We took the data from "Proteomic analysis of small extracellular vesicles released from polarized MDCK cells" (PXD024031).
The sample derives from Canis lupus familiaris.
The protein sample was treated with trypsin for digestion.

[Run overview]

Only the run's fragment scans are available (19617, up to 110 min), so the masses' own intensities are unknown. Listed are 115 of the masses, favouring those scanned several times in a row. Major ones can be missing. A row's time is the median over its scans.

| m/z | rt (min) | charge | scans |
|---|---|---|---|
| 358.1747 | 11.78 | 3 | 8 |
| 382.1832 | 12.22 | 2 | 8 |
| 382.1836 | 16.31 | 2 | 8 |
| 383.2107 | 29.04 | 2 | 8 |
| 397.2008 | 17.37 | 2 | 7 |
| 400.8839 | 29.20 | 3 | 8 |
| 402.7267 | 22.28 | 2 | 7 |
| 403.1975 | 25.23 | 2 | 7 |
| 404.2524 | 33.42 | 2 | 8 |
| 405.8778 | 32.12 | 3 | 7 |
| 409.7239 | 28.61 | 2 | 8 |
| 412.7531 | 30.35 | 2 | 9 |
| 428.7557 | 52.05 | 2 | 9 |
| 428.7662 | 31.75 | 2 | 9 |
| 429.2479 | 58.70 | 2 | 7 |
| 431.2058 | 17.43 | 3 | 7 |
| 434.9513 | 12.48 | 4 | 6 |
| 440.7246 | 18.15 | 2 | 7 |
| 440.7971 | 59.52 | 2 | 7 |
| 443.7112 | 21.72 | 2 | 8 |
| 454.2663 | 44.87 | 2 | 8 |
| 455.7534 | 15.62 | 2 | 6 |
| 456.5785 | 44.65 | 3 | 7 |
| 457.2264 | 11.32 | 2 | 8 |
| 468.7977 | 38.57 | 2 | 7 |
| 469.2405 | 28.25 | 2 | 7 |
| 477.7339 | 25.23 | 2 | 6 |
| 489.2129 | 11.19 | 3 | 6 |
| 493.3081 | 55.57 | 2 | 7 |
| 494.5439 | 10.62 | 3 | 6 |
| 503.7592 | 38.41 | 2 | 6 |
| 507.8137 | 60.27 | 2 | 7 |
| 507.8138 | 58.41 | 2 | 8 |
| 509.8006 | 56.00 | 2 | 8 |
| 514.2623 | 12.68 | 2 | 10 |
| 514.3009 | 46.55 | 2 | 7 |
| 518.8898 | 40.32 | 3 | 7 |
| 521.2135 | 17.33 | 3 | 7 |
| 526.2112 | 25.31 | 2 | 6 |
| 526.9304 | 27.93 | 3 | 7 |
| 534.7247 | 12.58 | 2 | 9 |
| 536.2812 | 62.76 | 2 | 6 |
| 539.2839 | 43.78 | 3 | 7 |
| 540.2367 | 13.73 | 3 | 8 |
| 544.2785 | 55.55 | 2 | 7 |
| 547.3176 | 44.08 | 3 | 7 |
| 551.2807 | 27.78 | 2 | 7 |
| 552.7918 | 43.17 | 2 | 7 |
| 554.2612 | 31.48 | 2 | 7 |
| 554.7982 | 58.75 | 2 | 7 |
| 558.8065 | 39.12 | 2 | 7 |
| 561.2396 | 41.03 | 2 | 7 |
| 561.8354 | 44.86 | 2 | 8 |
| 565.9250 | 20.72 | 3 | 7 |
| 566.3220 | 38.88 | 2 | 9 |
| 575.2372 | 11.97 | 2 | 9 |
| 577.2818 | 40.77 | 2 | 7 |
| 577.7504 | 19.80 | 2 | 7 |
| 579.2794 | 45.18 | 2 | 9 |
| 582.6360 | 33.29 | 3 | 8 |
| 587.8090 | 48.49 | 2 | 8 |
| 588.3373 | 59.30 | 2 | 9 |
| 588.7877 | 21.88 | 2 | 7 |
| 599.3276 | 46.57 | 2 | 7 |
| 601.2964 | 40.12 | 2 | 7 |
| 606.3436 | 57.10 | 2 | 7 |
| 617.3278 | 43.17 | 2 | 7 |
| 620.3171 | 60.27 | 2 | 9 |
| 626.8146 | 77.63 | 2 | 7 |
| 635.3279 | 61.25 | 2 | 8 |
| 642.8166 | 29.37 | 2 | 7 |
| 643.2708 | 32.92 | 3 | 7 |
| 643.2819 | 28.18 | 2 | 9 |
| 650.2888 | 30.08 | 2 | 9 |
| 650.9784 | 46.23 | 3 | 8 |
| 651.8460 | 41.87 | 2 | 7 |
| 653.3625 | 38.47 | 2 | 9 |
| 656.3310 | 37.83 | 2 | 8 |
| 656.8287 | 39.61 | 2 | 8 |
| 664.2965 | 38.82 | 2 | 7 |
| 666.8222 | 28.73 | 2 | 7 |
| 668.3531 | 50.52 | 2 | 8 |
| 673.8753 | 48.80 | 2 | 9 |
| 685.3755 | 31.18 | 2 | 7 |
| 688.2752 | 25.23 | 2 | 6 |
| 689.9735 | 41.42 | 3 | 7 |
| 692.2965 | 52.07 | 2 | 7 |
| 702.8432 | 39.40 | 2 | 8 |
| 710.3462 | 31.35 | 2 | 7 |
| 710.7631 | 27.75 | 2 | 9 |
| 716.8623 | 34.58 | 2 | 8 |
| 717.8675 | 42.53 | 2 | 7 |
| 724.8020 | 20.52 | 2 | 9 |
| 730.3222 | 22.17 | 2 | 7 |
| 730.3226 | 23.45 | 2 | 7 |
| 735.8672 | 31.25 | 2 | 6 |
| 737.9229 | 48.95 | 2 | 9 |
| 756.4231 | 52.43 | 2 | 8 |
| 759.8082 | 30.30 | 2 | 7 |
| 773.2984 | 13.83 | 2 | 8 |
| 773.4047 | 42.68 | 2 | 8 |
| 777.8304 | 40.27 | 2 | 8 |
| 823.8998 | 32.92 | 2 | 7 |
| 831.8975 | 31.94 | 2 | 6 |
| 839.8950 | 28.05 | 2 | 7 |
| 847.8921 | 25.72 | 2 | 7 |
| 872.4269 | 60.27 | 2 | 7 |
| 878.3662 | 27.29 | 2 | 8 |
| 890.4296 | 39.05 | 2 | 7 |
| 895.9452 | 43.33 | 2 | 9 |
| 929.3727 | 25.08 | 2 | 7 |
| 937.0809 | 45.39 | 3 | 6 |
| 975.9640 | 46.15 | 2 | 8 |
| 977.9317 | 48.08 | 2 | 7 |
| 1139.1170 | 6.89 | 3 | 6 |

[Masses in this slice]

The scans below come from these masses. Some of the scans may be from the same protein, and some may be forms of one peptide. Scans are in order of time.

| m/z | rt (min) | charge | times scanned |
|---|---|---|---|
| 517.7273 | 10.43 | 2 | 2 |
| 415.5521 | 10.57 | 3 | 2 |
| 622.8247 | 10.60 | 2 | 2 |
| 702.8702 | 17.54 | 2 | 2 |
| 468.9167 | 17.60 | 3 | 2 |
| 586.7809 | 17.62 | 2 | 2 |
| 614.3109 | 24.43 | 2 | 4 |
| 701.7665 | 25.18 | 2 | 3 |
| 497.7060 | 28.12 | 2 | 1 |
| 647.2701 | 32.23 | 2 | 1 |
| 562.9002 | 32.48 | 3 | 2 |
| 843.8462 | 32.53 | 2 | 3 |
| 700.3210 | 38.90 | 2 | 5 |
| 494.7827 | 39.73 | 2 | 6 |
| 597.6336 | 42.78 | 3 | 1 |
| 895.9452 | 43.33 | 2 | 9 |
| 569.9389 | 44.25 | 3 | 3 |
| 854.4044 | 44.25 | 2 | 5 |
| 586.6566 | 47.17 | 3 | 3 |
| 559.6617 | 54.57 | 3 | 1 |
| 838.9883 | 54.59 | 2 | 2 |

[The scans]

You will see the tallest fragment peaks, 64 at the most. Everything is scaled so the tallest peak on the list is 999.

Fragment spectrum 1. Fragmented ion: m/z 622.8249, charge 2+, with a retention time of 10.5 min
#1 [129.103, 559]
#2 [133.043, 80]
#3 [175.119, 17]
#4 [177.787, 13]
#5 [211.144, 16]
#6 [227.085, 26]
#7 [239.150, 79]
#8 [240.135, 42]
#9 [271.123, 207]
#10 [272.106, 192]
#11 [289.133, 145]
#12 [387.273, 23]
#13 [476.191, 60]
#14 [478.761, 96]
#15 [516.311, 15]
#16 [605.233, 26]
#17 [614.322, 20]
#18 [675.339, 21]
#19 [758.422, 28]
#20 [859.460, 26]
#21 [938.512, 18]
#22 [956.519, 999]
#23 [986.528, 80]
Ranking:
- C[+57.0215]KPTNQEIVR [firm, 99%]
From: Basement membrane-specific heparan sulfate proteoglycan core protein (HSPG2, A0A8C0M575)
Ion assignments:
mz,ion
956.519,y8
271.123,b2-18
272.106,b2-17
289.133,b2
478.761,y8^2
133.043,a1
758.422,y6
859.460,y7
387.273,y3
614.322,parent-17^2
938.512,y8-18
175.119,y1
516.311,y4

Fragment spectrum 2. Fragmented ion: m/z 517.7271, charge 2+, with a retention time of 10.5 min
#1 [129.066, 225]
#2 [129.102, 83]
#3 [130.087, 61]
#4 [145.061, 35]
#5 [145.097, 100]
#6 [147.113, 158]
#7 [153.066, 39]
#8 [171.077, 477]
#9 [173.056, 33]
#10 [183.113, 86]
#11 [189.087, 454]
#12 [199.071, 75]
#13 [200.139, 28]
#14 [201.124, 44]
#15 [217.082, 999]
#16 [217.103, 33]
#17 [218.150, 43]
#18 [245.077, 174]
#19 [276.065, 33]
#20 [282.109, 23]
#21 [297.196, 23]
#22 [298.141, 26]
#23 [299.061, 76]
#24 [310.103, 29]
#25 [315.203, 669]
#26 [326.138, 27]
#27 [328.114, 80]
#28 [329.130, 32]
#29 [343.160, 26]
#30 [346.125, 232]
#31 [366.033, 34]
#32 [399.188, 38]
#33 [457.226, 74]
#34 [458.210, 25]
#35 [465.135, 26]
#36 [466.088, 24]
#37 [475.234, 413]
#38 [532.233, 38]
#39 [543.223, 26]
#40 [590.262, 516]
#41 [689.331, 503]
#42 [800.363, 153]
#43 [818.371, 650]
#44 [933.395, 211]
Ranking:
- TDEVDC[+57.0215]PAK [firm, 99%]
From: Basement membrane-specific heparan sulfate proteoglycan core protein (HSPG2, A0A8C0M575)
Ion assignments:
mz,ion
217.082,b2
315.203,y3
818.371,y7
590.262,y5
689.331,y6
189.087,a2
475.234,y4
346.125,b3
933.395,y8
245.077,int. DE
147.113,y1
800.363,y7-18
129.102,y1-18
328.114,b3-18
199.071,b2-18
457.226,y4-18
130.087,y1-17
201.124,y2-17
218.150,y2
276.065,int. DC[+57.0215]
329.130,int. C[+57.0215]PA
200.139,y2-18
458.210,y4-17

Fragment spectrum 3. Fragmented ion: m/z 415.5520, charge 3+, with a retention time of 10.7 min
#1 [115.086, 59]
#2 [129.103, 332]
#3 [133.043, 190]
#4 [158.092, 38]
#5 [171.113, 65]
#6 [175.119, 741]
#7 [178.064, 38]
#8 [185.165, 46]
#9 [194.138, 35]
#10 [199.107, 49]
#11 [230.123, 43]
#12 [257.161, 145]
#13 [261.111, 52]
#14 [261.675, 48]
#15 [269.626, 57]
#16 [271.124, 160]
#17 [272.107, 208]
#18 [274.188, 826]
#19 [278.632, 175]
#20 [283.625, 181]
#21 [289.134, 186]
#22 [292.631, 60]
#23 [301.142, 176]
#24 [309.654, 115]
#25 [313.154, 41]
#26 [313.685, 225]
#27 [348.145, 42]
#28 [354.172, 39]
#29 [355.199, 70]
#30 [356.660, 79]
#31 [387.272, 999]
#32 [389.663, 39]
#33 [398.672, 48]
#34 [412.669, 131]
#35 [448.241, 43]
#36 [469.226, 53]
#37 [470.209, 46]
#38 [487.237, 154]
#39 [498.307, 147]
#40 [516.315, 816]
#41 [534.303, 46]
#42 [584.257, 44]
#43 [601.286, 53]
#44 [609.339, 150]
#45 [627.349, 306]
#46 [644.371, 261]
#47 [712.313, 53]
The same neutral mass as scan 1, at another charge and at about the same time. The peaks in common include scan 1's b2, y1, y3 and y4.
Ranking:
- C[+57.0215]KPTNQEIVR [firm, 98%]
From: Basement membrane-specific heparan sulfate proteoglycan core protein (HSPG2, A0A8C0M575)
Ion assignments:
mz,ion
387.272,y3
274.188,y2
516.315,y4
175.119,y1
627.349,y5-17
644.371,y5
313.685,y5-18^2
272.107,b2-17
133.043,a1
289.134,b2
301.142,b5^2
271.124,b2-18
487.237,b4
498.307,y4-18
257.161,y2-17
356.660,b6-17^2
171.113,int. PT-28
292.631,b5-17^2
469.226,b4-18
712.313,b6-17
199.107,int. PT
470.209,b4-17
313.154,int. PTN
158.092,y1-17
194.138,y3^2

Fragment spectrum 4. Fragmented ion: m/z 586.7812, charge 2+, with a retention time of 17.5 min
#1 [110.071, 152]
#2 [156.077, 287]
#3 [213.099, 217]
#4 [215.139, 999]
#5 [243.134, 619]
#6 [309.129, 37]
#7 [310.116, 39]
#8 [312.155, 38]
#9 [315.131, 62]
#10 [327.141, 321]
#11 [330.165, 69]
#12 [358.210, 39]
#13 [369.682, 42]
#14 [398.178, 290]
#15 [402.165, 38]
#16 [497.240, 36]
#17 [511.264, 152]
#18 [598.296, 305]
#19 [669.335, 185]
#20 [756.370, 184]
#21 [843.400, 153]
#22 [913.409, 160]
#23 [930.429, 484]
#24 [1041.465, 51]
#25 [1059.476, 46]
Ranking:
- IESSSASLANGH [firm, 99%]
From: Basement membrane-specific heparan sulfate proteoglycan core protein (HSPG2, A0A8C0M575)
Ion assignments:
mz,ion
215.139,a2
243.134,b2
930.429,y10
327.141,y3
598.296,y6
398.178,y4
156.077,y1
213.099,y2
669.335,y7
756.370,y8
913.409,y10-17
843.400,y9
110.071,imm H
511.264,y5
330.165,b3
1041.465,y11-18
1059.476,y11
369.682,y8-18^2
310.116,y3-17
312.155,b3-18
309.129,y3-18

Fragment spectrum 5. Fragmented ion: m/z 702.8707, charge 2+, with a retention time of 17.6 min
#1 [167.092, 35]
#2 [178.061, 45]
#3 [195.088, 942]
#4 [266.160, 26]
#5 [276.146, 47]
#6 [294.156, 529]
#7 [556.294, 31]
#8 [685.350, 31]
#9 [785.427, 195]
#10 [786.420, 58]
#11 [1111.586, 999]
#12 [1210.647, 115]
Ranking:
- GHVPTQPGTLNQR [good, 90%]
From: Basement membrane-specific heparan sulfate proteoglycan core protein (HSPG2, A0A8C0M575)
Ion assignments:
mz,ion
1111.586,y10
195.088,b2
294.156,b3
785.427,y7
1210.647,y11
276.146,b3-18
167.092,a2
556.294,y10^2
266.160,a3

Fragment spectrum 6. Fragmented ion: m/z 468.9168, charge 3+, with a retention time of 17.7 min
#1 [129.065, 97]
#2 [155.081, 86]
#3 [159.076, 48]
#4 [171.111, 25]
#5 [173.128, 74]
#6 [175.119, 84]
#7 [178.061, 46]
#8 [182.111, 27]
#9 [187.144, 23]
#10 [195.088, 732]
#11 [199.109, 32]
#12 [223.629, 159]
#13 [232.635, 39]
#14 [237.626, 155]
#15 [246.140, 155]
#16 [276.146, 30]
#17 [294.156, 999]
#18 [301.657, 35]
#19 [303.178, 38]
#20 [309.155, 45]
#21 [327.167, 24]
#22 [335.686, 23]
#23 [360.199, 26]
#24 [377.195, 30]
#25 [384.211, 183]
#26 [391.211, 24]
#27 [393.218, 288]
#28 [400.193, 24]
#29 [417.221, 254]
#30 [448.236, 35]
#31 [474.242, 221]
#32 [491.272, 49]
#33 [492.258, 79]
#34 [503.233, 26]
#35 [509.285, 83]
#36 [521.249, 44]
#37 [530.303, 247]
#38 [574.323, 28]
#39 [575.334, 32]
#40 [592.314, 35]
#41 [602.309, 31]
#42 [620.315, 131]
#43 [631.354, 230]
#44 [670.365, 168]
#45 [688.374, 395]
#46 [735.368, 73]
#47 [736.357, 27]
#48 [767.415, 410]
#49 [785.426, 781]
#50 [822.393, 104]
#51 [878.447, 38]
Same neutral mass as scan 5, in a different charge state and at about the same time. Recurring here: scan 5's b2, b3 and y7.
Ranking:
- GHVPTQPGTLNQR [firm, 99%]
From: Basement membrane-specific heparan sulfate proteoglycan core protein (HSPG2, A0A8C0M575)
Ion assignments:
mz,ion
294.156,b3
785.426,y7
195.088,b2
767.415,y7-18
688.374,y6
393.218,y7^2
417.221,y3
530.303,y4
631.354,y5
474.242,b5-18
384.211,y7-18^2
670.365,y6-18
237.626,b5-18^2
620.315,b6
155.081,int. PG
175.119,y1
492.258,b5
159.076,int. GT
309.155,int. PTQ-18
303.178,y2
301.657,b6-18^2
448.236,y8-18^2
199.109,int. PT
602.309,b6-18
276.146,b3-18
171.111,int. PT-28
400.193,y3-17
327.167,int. PTQ
391.211,b4
335.686,y6-18^2

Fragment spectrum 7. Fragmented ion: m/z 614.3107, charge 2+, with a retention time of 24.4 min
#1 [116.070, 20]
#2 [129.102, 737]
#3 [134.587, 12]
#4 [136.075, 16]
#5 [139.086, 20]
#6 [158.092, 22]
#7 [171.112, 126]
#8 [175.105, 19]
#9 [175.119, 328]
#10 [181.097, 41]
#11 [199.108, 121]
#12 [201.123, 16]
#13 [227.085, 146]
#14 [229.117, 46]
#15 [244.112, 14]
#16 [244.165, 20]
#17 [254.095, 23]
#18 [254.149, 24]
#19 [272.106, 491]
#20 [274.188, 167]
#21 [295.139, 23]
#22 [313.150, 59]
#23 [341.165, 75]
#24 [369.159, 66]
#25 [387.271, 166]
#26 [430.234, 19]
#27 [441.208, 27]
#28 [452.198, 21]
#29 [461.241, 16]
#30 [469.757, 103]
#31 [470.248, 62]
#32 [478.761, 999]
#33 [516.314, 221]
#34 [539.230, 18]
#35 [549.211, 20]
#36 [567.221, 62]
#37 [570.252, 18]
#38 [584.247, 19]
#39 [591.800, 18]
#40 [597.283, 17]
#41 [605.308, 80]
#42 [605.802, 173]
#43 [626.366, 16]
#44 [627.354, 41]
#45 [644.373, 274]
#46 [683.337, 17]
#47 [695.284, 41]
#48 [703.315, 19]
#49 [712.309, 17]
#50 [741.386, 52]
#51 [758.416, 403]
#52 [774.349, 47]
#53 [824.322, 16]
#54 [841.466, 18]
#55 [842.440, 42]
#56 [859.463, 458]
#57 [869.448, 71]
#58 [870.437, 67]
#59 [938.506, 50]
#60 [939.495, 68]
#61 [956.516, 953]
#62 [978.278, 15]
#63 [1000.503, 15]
Against scan 3, the neutral mass is about 17.03 Da lighter. The peaks in common include scan 3's y1, y2, y3, y4 and y5. Shifted by that mass: scan 3's b2 to 272.106.
Ranking:
- C[+39.9949]KPTNQEIVR [fair, 75%]
- other [speculative, 25%]
From: Basement membrane-specific heparan sulfate proteoglycan core protein (HSPG2, A0A8C0M575), if the peptide is right
Ion assignments:
mz,ion
478.761,y8^2
956.516,y8
272.106,b2
859.463,y7
758.416,y6
175.119,y1
644.373,y5
516.314,y4
605.802,parent-17^2
274.188,y2
387.271,y3
171.112,int. PT-28
199.108,int. PT
469.757,y8-18^2
605.308,parent-18^2
341.165,a3
939.495,y8-17
369.159,b3
470.248,y8-17^2
567.221,b5-17
313.150,int. PTN
741.386,y6-17
938.506,y8-18
842.440,y7-17
695.284,b6-17
181.097,int. PT-18
441.208,int. PTNQ
254.095,b2-18
295.139,int. PTN-18
158.092,y1-17
452.198,b4-18
430.234,y7^2
584.247,b5
570.252,int. PTNQE
683.337,int. PTNQEI
712.309,b6
626.366,y5-18
824.322,b7-17
244.112,a2

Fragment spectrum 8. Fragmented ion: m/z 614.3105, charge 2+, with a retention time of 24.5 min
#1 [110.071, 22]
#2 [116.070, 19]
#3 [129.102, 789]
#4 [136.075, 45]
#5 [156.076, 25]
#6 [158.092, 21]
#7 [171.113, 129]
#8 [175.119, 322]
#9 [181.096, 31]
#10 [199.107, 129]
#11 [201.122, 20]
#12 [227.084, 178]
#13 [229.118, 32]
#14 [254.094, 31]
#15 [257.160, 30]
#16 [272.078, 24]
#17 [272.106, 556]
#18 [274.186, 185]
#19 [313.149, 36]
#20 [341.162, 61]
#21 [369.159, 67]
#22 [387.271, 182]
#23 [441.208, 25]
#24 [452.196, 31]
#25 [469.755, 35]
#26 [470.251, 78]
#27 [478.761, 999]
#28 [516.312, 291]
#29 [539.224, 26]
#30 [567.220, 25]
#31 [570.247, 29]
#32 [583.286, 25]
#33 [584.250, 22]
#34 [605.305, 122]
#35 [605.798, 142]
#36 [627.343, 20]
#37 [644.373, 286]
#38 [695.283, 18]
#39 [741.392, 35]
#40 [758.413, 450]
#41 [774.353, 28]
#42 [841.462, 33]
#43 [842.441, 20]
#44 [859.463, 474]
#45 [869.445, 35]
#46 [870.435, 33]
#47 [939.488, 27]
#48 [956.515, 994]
Against scan 3, this peptide measures about 17.03 Da lighter. Shared peaks include that scan's y1, y2, y3, y4 and y5. Shifted by that mass: that scan's b2 to 272.106.
Ranking:
- C[+39.9949]KPTNQEIVR [fair, 75%]
- other [speculative, 25%]
From: Basement membrane-specific heparan sulfate proteoglycan core protein (HSPG2, A0A8C0M575), if the peptide is right
Ion assignments:
mz,ion
478.761,y8^2
956.515,y8
272.106,b2
859.463,y7
758.413,y6
175.119,y1
516.312,y4
644.373,y5
274.186,y2
387.271,y3
605.798,parent-17^2
171.113,int. PT-28
199.107,int. PT
605.305,parent-18^2
470.251,y8-17^2
369.159,b3
341.162,a3
313.149,int. PTN
741.392,y6-17
469.755,y8-18^2
181.096,int. PT-18
452.196,b4-18
254.094,b2-18
257.160,y2-17
570.247,int. PTNQE
939.488,y8-17
567.220,b5-17
441.208,int. PTNQ
584.250,b5
158.092,y1-17
627.343,y5-17
842.441,y7-17
695.283,b6-17

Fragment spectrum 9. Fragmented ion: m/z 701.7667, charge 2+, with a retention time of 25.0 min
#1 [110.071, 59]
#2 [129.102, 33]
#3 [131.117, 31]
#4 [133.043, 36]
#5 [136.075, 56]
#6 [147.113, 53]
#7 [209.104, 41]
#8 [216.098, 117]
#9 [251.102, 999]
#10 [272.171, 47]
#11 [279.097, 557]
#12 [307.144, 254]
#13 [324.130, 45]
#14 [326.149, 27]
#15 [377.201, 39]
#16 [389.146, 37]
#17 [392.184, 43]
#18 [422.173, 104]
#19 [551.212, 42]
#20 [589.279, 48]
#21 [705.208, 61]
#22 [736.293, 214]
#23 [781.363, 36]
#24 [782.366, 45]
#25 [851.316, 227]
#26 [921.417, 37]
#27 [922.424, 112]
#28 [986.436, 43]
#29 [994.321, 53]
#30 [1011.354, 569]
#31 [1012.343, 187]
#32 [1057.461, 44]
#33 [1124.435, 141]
Ranking:
- DYIC[+57.0215]DGQEDC[+57.0215]K [firm, 99%]
From: Basement membrane-specific heparan sulfate proteoglycan core protein (HSPG2, A0A8C0M575)
Ion assignments:
mz,ion
251.102,a2
1011.354,y8
279.097,b2
307.144,y2
851.316,y7
736.293,y6
1124.435,y9
422.173,y3
136.075,imm Y
994.321,y8-17
147.113,y1
392.184,b3
551.212,y4
389.146,int. IC[+57.0215]D
133.043,imm C(cam)
129.102,y1-18

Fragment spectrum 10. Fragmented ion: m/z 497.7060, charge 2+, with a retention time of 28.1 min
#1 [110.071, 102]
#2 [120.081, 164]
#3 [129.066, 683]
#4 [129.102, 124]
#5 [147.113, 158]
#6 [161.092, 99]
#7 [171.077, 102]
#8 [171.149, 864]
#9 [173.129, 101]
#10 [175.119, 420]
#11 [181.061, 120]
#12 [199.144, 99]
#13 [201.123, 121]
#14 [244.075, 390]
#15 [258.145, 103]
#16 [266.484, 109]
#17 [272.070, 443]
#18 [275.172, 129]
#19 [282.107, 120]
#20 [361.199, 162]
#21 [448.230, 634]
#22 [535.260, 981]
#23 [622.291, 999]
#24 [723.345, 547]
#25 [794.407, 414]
Ranking:
- [-17.0265]-QC[+57.0215]TSSSWR [firm, 99%]
From: Basement membrane-specific heparan sulfate proteoglycan core protein (HSPG2, A0A8C0M575)
Ion assignments:
mz,ion
622.291,y5
535.260,y4
448.230,y3
723.345,y6
272.070,b2
175.119,y1
244.075,a2
361.199,y2

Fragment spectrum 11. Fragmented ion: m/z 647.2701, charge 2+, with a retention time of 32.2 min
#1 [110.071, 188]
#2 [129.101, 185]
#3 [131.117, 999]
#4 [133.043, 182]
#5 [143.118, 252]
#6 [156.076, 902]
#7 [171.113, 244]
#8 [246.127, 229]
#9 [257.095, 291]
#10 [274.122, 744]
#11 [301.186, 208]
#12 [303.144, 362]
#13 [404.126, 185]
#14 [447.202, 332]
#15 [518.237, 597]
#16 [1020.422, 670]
Ranking:
- LC[+57.0215]NEC[+57.0215]VAGSFH [firm, 99%]
From: Basement membrane-specific heparan sulfate proteoglycan core protein (HSPG2, A0A8C0M575)
Ion assignments:
mz,ion
156.076,y1
274.122,b2
1020.422,y9
518.237,y5
303.144,y2
447.202,y4
143.118,int. VA-28
171.113,int. VA
246.127,a2
110.071,imm H
404.126,int. C[+57.0215]NE
133.043,imm C(cam)

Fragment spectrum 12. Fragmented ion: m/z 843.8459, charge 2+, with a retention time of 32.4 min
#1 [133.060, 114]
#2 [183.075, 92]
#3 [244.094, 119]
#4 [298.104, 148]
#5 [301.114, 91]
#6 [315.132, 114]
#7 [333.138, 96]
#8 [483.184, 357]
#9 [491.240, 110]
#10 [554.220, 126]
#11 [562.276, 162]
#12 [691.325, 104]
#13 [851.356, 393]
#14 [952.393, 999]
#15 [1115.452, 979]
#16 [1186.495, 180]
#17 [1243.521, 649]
Ranking:
- EADQGAYTC[+57.0215]EAMNAR [firm, 99%]
From: Basement membrane-specific heparan sulfate proteoglycan core protein (HSPG2, A0A8C0M575)
Ion assignments:
mz,ion
952.393,y8
1115.452,y9
1243.521,y11
851.356,y7
483.184,b5-18
1186.495,y10
562.276,y5
298.104,b3-18
554.220,b6-18
244.094,int. DQ
315.132,int. ADQ
491.240,y4
691.325,y6
183.075,b2-18
301.114,int. DQG

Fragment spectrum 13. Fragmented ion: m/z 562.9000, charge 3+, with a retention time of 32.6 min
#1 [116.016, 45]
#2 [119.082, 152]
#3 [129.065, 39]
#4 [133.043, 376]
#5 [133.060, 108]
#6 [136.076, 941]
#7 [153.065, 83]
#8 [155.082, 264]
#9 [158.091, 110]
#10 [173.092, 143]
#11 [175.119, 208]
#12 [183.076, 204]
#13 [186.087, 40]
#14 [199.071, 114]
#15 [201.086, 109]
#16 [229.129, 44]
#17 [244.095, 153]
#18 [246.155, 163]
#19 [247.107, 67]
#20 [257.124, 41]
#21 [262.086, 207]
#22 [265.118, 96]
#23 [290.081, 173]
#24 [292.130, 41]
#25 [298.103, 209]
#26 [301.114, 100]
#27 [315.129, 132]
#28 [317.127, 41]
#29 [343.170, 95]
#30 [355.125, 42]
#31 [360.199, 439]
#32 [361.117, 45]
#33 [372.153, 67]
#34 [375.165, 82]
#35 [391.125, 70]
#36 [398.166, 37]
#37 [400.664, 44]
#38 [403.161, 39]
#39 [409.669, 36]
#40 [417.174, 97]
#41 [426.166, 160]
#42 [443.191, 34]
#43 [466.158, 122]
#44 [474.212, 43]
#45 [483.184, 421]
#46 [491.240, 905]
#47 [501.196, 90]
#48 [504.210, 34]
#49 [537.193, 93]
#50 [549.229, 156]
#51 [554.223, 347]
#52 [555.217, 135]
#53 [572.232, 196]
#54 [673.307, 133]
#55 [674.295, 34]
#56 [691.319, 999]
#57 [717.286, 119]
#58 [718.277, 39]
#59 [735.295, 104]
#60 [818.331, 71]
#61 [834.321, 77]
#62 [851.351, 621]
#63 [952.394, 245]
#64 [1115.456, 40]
Same neutral mass as scan 12, at another charge and at about the same time. Shared peaks include scan 12's y4, y6, y7, y8 and y9.
Ranking:
- EADQGAYTC[+57.0215]EAMNAR [firm, 99%]
From: Basement membrane-specific heparan sulfate proteoglycan core protein (HSPG2, A0A8C0M575)
Ion assignments:
mz,ion
691.319,y6
136.076,imm Y
491.240,y4
851.351,y7
360.199,y3
483.184,b5-18
133.043,imm C(cam)
554.223,b6-18
952.394,y8
298.103,b3-18
175.119,y1
262.086,int. TC[+57.0215]
183.076,b2-18
572.232,b6
290.081,int. C[+57.0215]E
246.155,y2
426.166,b4-18
549.229,y9-18^2
244.095,int. DQ
173.092,a2
673.307,y6-18
315.129,int. ADQ
717.286,b7-18
158.091,y1-17
201.086,b2
735.295,b7
301.114,int. DQG
417.174,y7-18^2
265.118,int. YT
343.170,y3-17
501.196,b5
834.321,y7-17
818.331,b8-18
372.153,int. ADQG
247.107,int. YT-18
361.117,int. C[+57.0215]EA
229.129,y2-17
474.212,y4-17
257.124,int. QGA
292.130,int. GAY
317.127,int. AMN
186.087,int. QG
1115.456,y9
129.065,int. GA
674.295,y6-17

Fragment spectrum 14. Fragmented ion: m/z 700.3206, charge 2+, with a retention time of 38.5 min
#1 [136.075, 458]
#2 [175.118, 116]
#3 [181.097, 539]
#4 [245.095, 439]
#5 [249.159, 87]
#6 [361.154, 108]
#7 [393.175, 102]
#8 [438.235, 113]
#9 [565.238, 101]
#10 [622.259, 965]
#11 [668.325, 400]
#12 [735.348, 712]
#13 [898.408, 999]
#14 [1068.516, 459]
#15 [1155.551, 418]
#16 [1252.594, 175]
Ranking:
- M[+15.9949]PSGLYLGTC[+57.0215]ER [firm, 99%]
From: Basement membrane-specific heparan sulfate proteoglycan core protein (HSPG2, A0A8C0M575)
Ion assignments:
mz,ion
898.408,y7
622.259,y5
735.348,y6
181.097,b2-64
1068.516,y9
136.075,imm Y
245.095,b2
1155.551,y10
668.325,parent-64^2
1252.594,y11
175.118,y1
438.235,b5-64
565.238,y4

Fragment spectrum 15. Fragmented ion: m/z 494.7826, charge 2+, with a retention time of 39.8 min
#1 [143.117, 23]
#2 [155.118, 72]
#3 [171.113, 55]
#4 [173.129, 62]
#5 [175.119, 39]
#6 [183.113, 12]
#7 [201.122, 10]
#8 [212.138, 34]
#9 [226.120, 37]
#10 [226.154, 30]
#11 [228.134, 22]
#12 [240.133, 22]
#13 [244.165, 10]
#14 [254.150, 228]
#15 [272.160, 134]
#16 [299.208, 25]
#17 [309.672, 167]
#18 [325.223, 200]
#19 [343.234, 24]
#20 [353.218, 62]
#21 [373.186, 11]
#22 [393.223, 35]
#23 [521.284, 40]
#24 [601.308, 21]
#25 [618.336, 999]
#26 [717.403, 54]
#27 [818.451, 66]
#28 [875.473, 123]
Ranking:
- LGTVPQFAR [firm, 99%]
From: Basement membrane-specific heparan sulfate proteoglycan core protein (HSPG2, A0A8C0M575)
Ion assignments:
mz,ion
618.336,y5
254.150,b3-18
309.672,y5^2
272.160,b3
875.473,y8
818.451,y7
173.129,int. TV-28
353.218,b4-18
171.113,b2
717.403,y6
521.284,y4
175.119,y1
226.120,int. PQ
393.223,y3
143.117,a2
601.308,y5-17
183.113,int. TV-18
373.186,int. PQF
201.122,int. TV
244.165,a3

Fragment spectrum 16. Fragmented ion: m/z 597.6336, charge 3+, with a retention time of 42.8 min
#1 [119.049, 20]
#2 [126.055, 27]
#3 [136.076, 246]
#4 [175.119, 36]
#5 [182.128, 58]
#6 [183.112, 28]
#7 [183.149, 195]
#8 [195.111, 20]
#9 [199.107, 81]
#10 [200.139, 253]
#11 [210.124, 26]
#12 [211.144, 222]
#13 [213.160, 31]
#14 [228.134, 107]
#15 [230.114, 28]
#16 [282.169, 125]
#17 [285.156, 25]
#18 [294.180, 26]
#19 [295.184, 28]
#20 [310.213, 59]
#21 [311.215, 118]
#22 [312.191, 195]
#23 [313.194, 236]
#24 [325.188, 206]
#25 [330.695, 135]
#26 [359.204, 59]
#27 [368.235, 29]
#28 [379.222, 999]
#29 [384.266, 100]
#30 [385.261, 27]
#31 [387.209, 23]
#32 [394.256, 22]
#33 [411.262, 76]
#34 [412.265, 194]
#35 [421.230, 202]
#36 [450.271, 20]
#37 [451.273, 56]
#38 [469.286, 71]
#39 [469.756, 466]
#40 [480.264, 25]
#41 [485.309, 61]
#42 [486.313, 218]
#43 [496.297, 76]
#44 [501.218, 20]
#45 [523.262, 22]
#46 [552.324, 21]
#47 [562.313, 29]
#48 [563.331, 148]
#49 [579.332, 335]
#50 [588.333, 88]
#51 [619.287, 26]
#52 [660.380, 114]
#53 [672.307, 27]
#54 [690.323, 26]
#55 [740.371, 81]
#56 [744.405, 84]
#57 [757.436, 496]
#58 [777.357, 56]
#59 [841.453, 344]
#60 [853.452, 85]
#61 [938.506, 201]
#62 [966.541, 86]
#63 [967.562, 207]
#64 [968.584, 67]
Ranking:
- TQGANFAYPPGSSQPIR [firm, 99%]
From: Basement membrane-specific heparan sulfate proteoglycan core protein (HSPG2, A0A8C0M575)
Ion assignments:
mz,ion
469.756,y9^2
841.453,y8
136.076,imm Y
421.230,y8^2
938.506,y9
744.405,y7
175.119,y1
230.114,b2
672.307,b7-18
385.261,y3
690.323,b7
619.287,b6

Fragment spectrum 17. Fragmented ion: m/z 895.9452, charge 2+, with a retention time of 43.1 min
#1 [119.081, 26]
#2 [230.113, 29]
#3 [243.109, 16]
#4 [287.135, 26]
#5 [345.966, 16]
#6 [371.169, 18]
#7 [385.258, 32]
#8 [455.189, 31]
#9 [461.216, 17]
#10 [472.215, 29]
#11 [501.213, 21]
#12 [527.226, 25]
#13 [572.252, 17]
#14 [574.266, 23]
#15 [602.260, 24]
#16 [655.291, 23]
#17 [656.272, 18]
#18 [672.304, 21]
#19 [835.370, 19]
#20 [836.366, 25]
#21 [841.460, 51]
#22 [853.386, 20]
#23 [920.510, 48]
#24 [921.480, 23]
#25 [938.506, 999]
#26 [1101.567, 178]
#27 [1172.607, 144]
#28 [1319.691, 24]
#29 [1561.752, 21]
Same neutral mass as scan 16, in a different charge state and at about the same time. Recurring here: scan 16's b2, y3, y8 and y9.
Ranking:
- TQGANFAYPPGSSQPIR [firm, 99%]
From: Basement membrane-specific heparan sulfate proteoglycan core protein (HSPG2, A0A8C0M575)
Ion assignments:
mz,ion
938.506,y9
1101.567,y10
1172.607,y11
841.460,y8
385.258,y3
455.189,b5-17
472.215,b5
230.113,b2
287.135,b3
836.366,b8-17
602.260,b6-17
921.480,y9-17
672.304,b7-18
853.386,b8
835.370,b8-18
371.169,int. QGAN
243.109,int. GAN

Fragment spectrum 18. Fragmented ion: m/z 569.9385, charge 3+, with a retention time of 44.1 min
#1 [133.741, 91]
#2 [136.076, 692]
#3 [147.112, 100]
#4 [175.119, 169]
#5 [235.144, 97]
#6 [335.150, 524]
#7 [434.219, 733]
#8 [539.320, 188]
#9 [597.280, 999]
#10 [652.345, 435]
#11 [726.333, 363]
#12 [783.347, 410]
Ranking:
- LPQVTPSDSGEYVC[+57.0215]R [firm, 99%]
From: Basement membrane-specific heparan sulfate proteoglycan core protein (HSPG2, A0A8C0M575)
Ion assignments:
mz,ion
597.280,y4
434.219,y3
136.076,imm Y
335.150,y2
783.347,y6
539.320,b5
175.119,y1

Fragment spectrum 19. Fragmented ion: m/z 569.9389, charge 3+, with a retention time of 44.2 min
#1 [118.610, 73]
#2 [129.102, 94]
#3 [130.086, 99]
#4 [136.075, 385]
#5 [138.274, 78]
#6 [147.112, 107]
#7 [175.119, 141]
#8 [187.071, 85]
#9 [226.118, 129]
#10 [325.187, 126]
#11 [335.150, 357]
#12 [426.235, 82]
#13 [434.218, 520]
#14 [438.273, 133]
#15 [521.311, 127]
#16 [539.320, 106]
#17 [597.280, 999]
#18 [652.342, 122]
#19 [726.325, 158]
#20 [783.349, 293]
Same precursor as scan 18 and at about the same time. Recurring here: scan 18's b5, y1, y2, y3, y4 and y6.
Ranking:
- LPQVTPSDSGEYVC[+57.0215]R [firm, 99%]
From: Basement membrane-specific heparan sulfate proteoglycan core protein (HSPG2, A0A8C0M575)
Ion assignments:
mz,ion
597.280,y4
434.218,y3
136.075,imm Y
335.150,y2
783.349,y6
726.325,y5
175.119,y1
438.273,b4
226.118,int. PQ
521.311,b5-18
325.187,int. PQV
539.320,b5
187.071,int. GE
426.235,int. PQVT

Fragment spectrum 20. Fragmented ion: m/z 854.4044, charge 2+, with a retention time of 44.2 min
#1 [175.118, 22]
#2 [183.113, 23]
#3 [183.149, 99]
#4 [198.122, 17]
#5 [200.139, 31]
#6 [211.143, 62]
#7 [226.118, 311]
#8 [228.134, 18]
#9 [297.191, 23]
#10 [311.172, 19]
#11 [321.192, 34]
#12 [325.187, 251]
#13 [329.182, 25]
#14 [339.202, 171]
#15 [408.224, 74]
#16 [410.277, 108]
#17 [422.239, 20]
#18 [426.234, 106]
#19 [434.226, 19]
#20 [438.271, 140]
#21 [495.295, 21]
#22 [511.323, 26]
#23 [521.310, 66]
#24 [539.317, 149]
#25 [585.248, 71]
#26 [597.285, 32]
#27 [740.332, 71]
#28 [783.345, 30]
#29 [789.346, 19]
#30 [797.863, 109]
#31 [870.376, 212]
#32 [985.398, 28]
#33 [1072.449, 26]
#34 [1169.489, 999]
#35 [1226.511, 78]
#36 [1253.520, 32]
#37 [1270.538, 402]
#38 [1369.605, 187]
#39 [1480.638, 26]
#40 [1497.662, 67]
Same neutral mass as scan 18, at another charge and at about the same time. Recurring here: scan 18's b5, y1, y4 and y6.
Ranking:
- LPQVTPSDSGEYVC[+57.0215]R [firm, 99%]
From: Basement membrane-specific heparan sulfate proteoglycan core protein (HSPG2, A0A8C0M575)
Ion assignments:
mz,ion
1169.489,y10
1270.538,y11
226.118,int. PQ
325.187,int. PQV
870.376,y7
1369.605,y12
339.202,b3
539.317,b5
438.271,b4
797.863,y14^2
410.277,a4
426.234,int. PQVT
183.149,a2
740.332,y13-18^2
585.248,y10^2
1497.662,y13
521.310,b5-18
211.143,b2
321.192,b3-18
1253.520,y11-17
597.285,y4
200.139,int. QV-28
783.345,y6
985.398,y8
1480.638,y13-17
511.323,a5
329.182,int. QVT
175.118,y1
789.346,y14-17^2
311.172,int. QVT-18
228.134,int. QV
198.122,int. PQ-28

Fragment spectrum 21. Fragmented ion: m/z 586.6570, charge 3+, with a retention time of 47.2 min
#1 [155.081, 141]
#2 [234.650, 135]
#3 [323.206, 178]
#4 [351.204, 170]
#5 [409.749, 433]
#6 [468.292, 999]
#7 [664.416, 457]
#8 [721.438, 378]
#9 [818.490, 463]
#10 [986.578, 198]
Ranking:
- ATSSPAGSIPAPGPVPPVR [good, 90%]
From: Basement membrane-specific heparan sulfate proteoglycan core protein (HSPG2, A0A8C0M575)
Ion assignments:
mz,ion
468.292,y4
818.490,y8
664.416,y6
409.749,y8^2
721.438,y7
986.578,y10
351.204,int. PGPV
155.081,b2-18
234.650,y4^2

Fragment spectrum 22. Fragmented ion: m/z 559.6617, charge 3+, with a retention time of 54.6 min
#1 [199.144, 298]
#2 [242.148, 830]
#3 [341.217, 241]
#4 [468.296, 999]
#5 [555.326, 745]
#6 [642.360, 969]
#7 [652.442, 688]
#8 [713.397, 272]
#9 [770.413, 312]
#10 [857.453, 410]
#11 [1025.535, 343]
Ranking:
- IQVVVLPASGASSPPVR [firm, 99%]
From: Basement membrane-specific heparan sulfate proteoglycan core protein (HSPG2, A0A8C0M575)
Ion assignments:
mz,ion
468.296,y4
642.360,y6
242.148,b2
555.326,y5
652.442,b6
857.453,y9
1025.535,y11
770.413,y8
199.144,int. VV
713.397,y7
341.217,b3

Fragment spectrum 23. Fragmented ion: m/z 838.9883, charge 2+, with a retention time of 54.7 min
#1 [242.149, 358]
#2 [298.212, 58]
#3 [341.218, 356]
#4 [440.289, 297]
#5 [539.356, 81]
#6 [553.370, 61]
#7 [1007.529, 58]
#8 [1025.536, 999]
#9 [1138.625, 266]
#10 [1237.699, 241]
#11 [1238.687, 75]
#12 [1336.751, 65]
Same neutral mass as scan 22, in a different charge state and at about the same time. The peaks in common include scan 22's b2, b3 and y11.
Ranking:
- IQVVVLPASGASSPPVR [good, 90%]
From: Basement membrane-specific heparan sulfate proteoglycan core protein (HSPG2, A0A8C0M575)
Ion assignments:
mz,ion
1025.536,y11
242.149,b2
341.218,b3
440.289,b4
1138.625,y12
1237.699,y13
539.356,b5
1336.751,y14
1007.529,y11-18
298.212,int. VVV

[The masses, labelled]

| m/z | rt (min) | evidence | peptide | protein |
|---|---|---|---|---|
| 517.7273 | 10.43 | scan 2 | TDEVDC[+57.0215]PAK | HSPG2 |
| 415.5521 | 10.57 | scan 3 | C[+57.0215]KPTNQEIVR | HSPG2 |
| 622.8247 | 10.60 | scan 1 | C[+57.0215]KPTNQEIVR | HSPG2 |
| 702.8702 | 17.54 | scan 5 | GHVPTQPGTLNQR | HSPG2 |
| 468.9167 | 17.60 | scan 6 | GHVPTQPGTLNQR | HSPG2 |
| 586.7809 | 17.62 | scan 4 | IESSSASLANGH | HSPG2 |
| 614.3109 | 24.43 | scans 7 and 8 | C[+39.9949]KPTNQEIVR (uncertain) | HSPG2, if the peptide is right |
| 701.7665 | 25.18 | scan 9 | DYIC[+57.0215]DGQEDC[+57.0215]K | HSPG2 |
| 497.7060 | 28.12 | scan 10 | [-17.0265]-QC[+57.0215]TSSSWR | HSPG2 |
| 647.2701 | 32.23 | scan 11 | LC[+57.0215]NEC[+57.0215]VAGSFH | HSPG2 |
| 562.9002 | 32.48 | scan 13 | EADQGAYTC[+57.0215]EAMNAR | HSPG2 |
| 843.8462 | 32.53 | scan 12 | EADQGAYTC[+57.0215]EAMNAR | HSPG2 |
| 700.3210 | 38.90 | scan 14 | M[+15.9949]PSGLYLGTC[+57.0215]ER | HSPG2 |
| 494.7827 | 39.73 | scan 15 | LGTVPQFAR | HSPG2 |
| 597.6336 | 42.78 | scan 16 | TQGANFAYPPGSSQPIR | HSPG2 |
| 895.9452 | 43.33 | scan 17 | TQGANFAYPPGSSQPIR | HSPG2 |
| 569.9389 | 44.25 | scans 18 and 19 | LPQVTPSDSGEYVC[+57.0215]R | HSPG2 |
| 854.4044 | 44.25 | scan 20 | LPQVTPSDSGEYVC[+57.0215]R | HSPG2 |
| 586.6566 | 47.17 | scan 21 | ATSSPAGSIPAPGPVPPVR | HSPG2 |
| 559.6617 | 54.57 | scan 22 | IQVVVLPASGASSPPVR | HSPG2 |
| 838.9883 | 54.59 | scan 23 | IQVVVLPASGASSPPVR | HSPG2 |

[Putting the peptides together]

- Scans 1, 2, 3, 4, 5, 6, 9, 10, 11, 12, 13, 14, 15, 16, 17, 18, 19, 20, 21, 22 and 23: 14 peptides of Basement membrane-specific heparan sulfate proteoglycan core protein (HSPG2, A0A8C0M575). These scans cover residues 109-117, 223-233, 276-284, 393-407, 570-582, 791-800, 824-834, 854-861, 1069-1080, 1960-1976, 2165-2183, 2263-2279, 2425-2439 and 2473-2484 of its 4392 residues. Scans 7 and 8 may belong here too.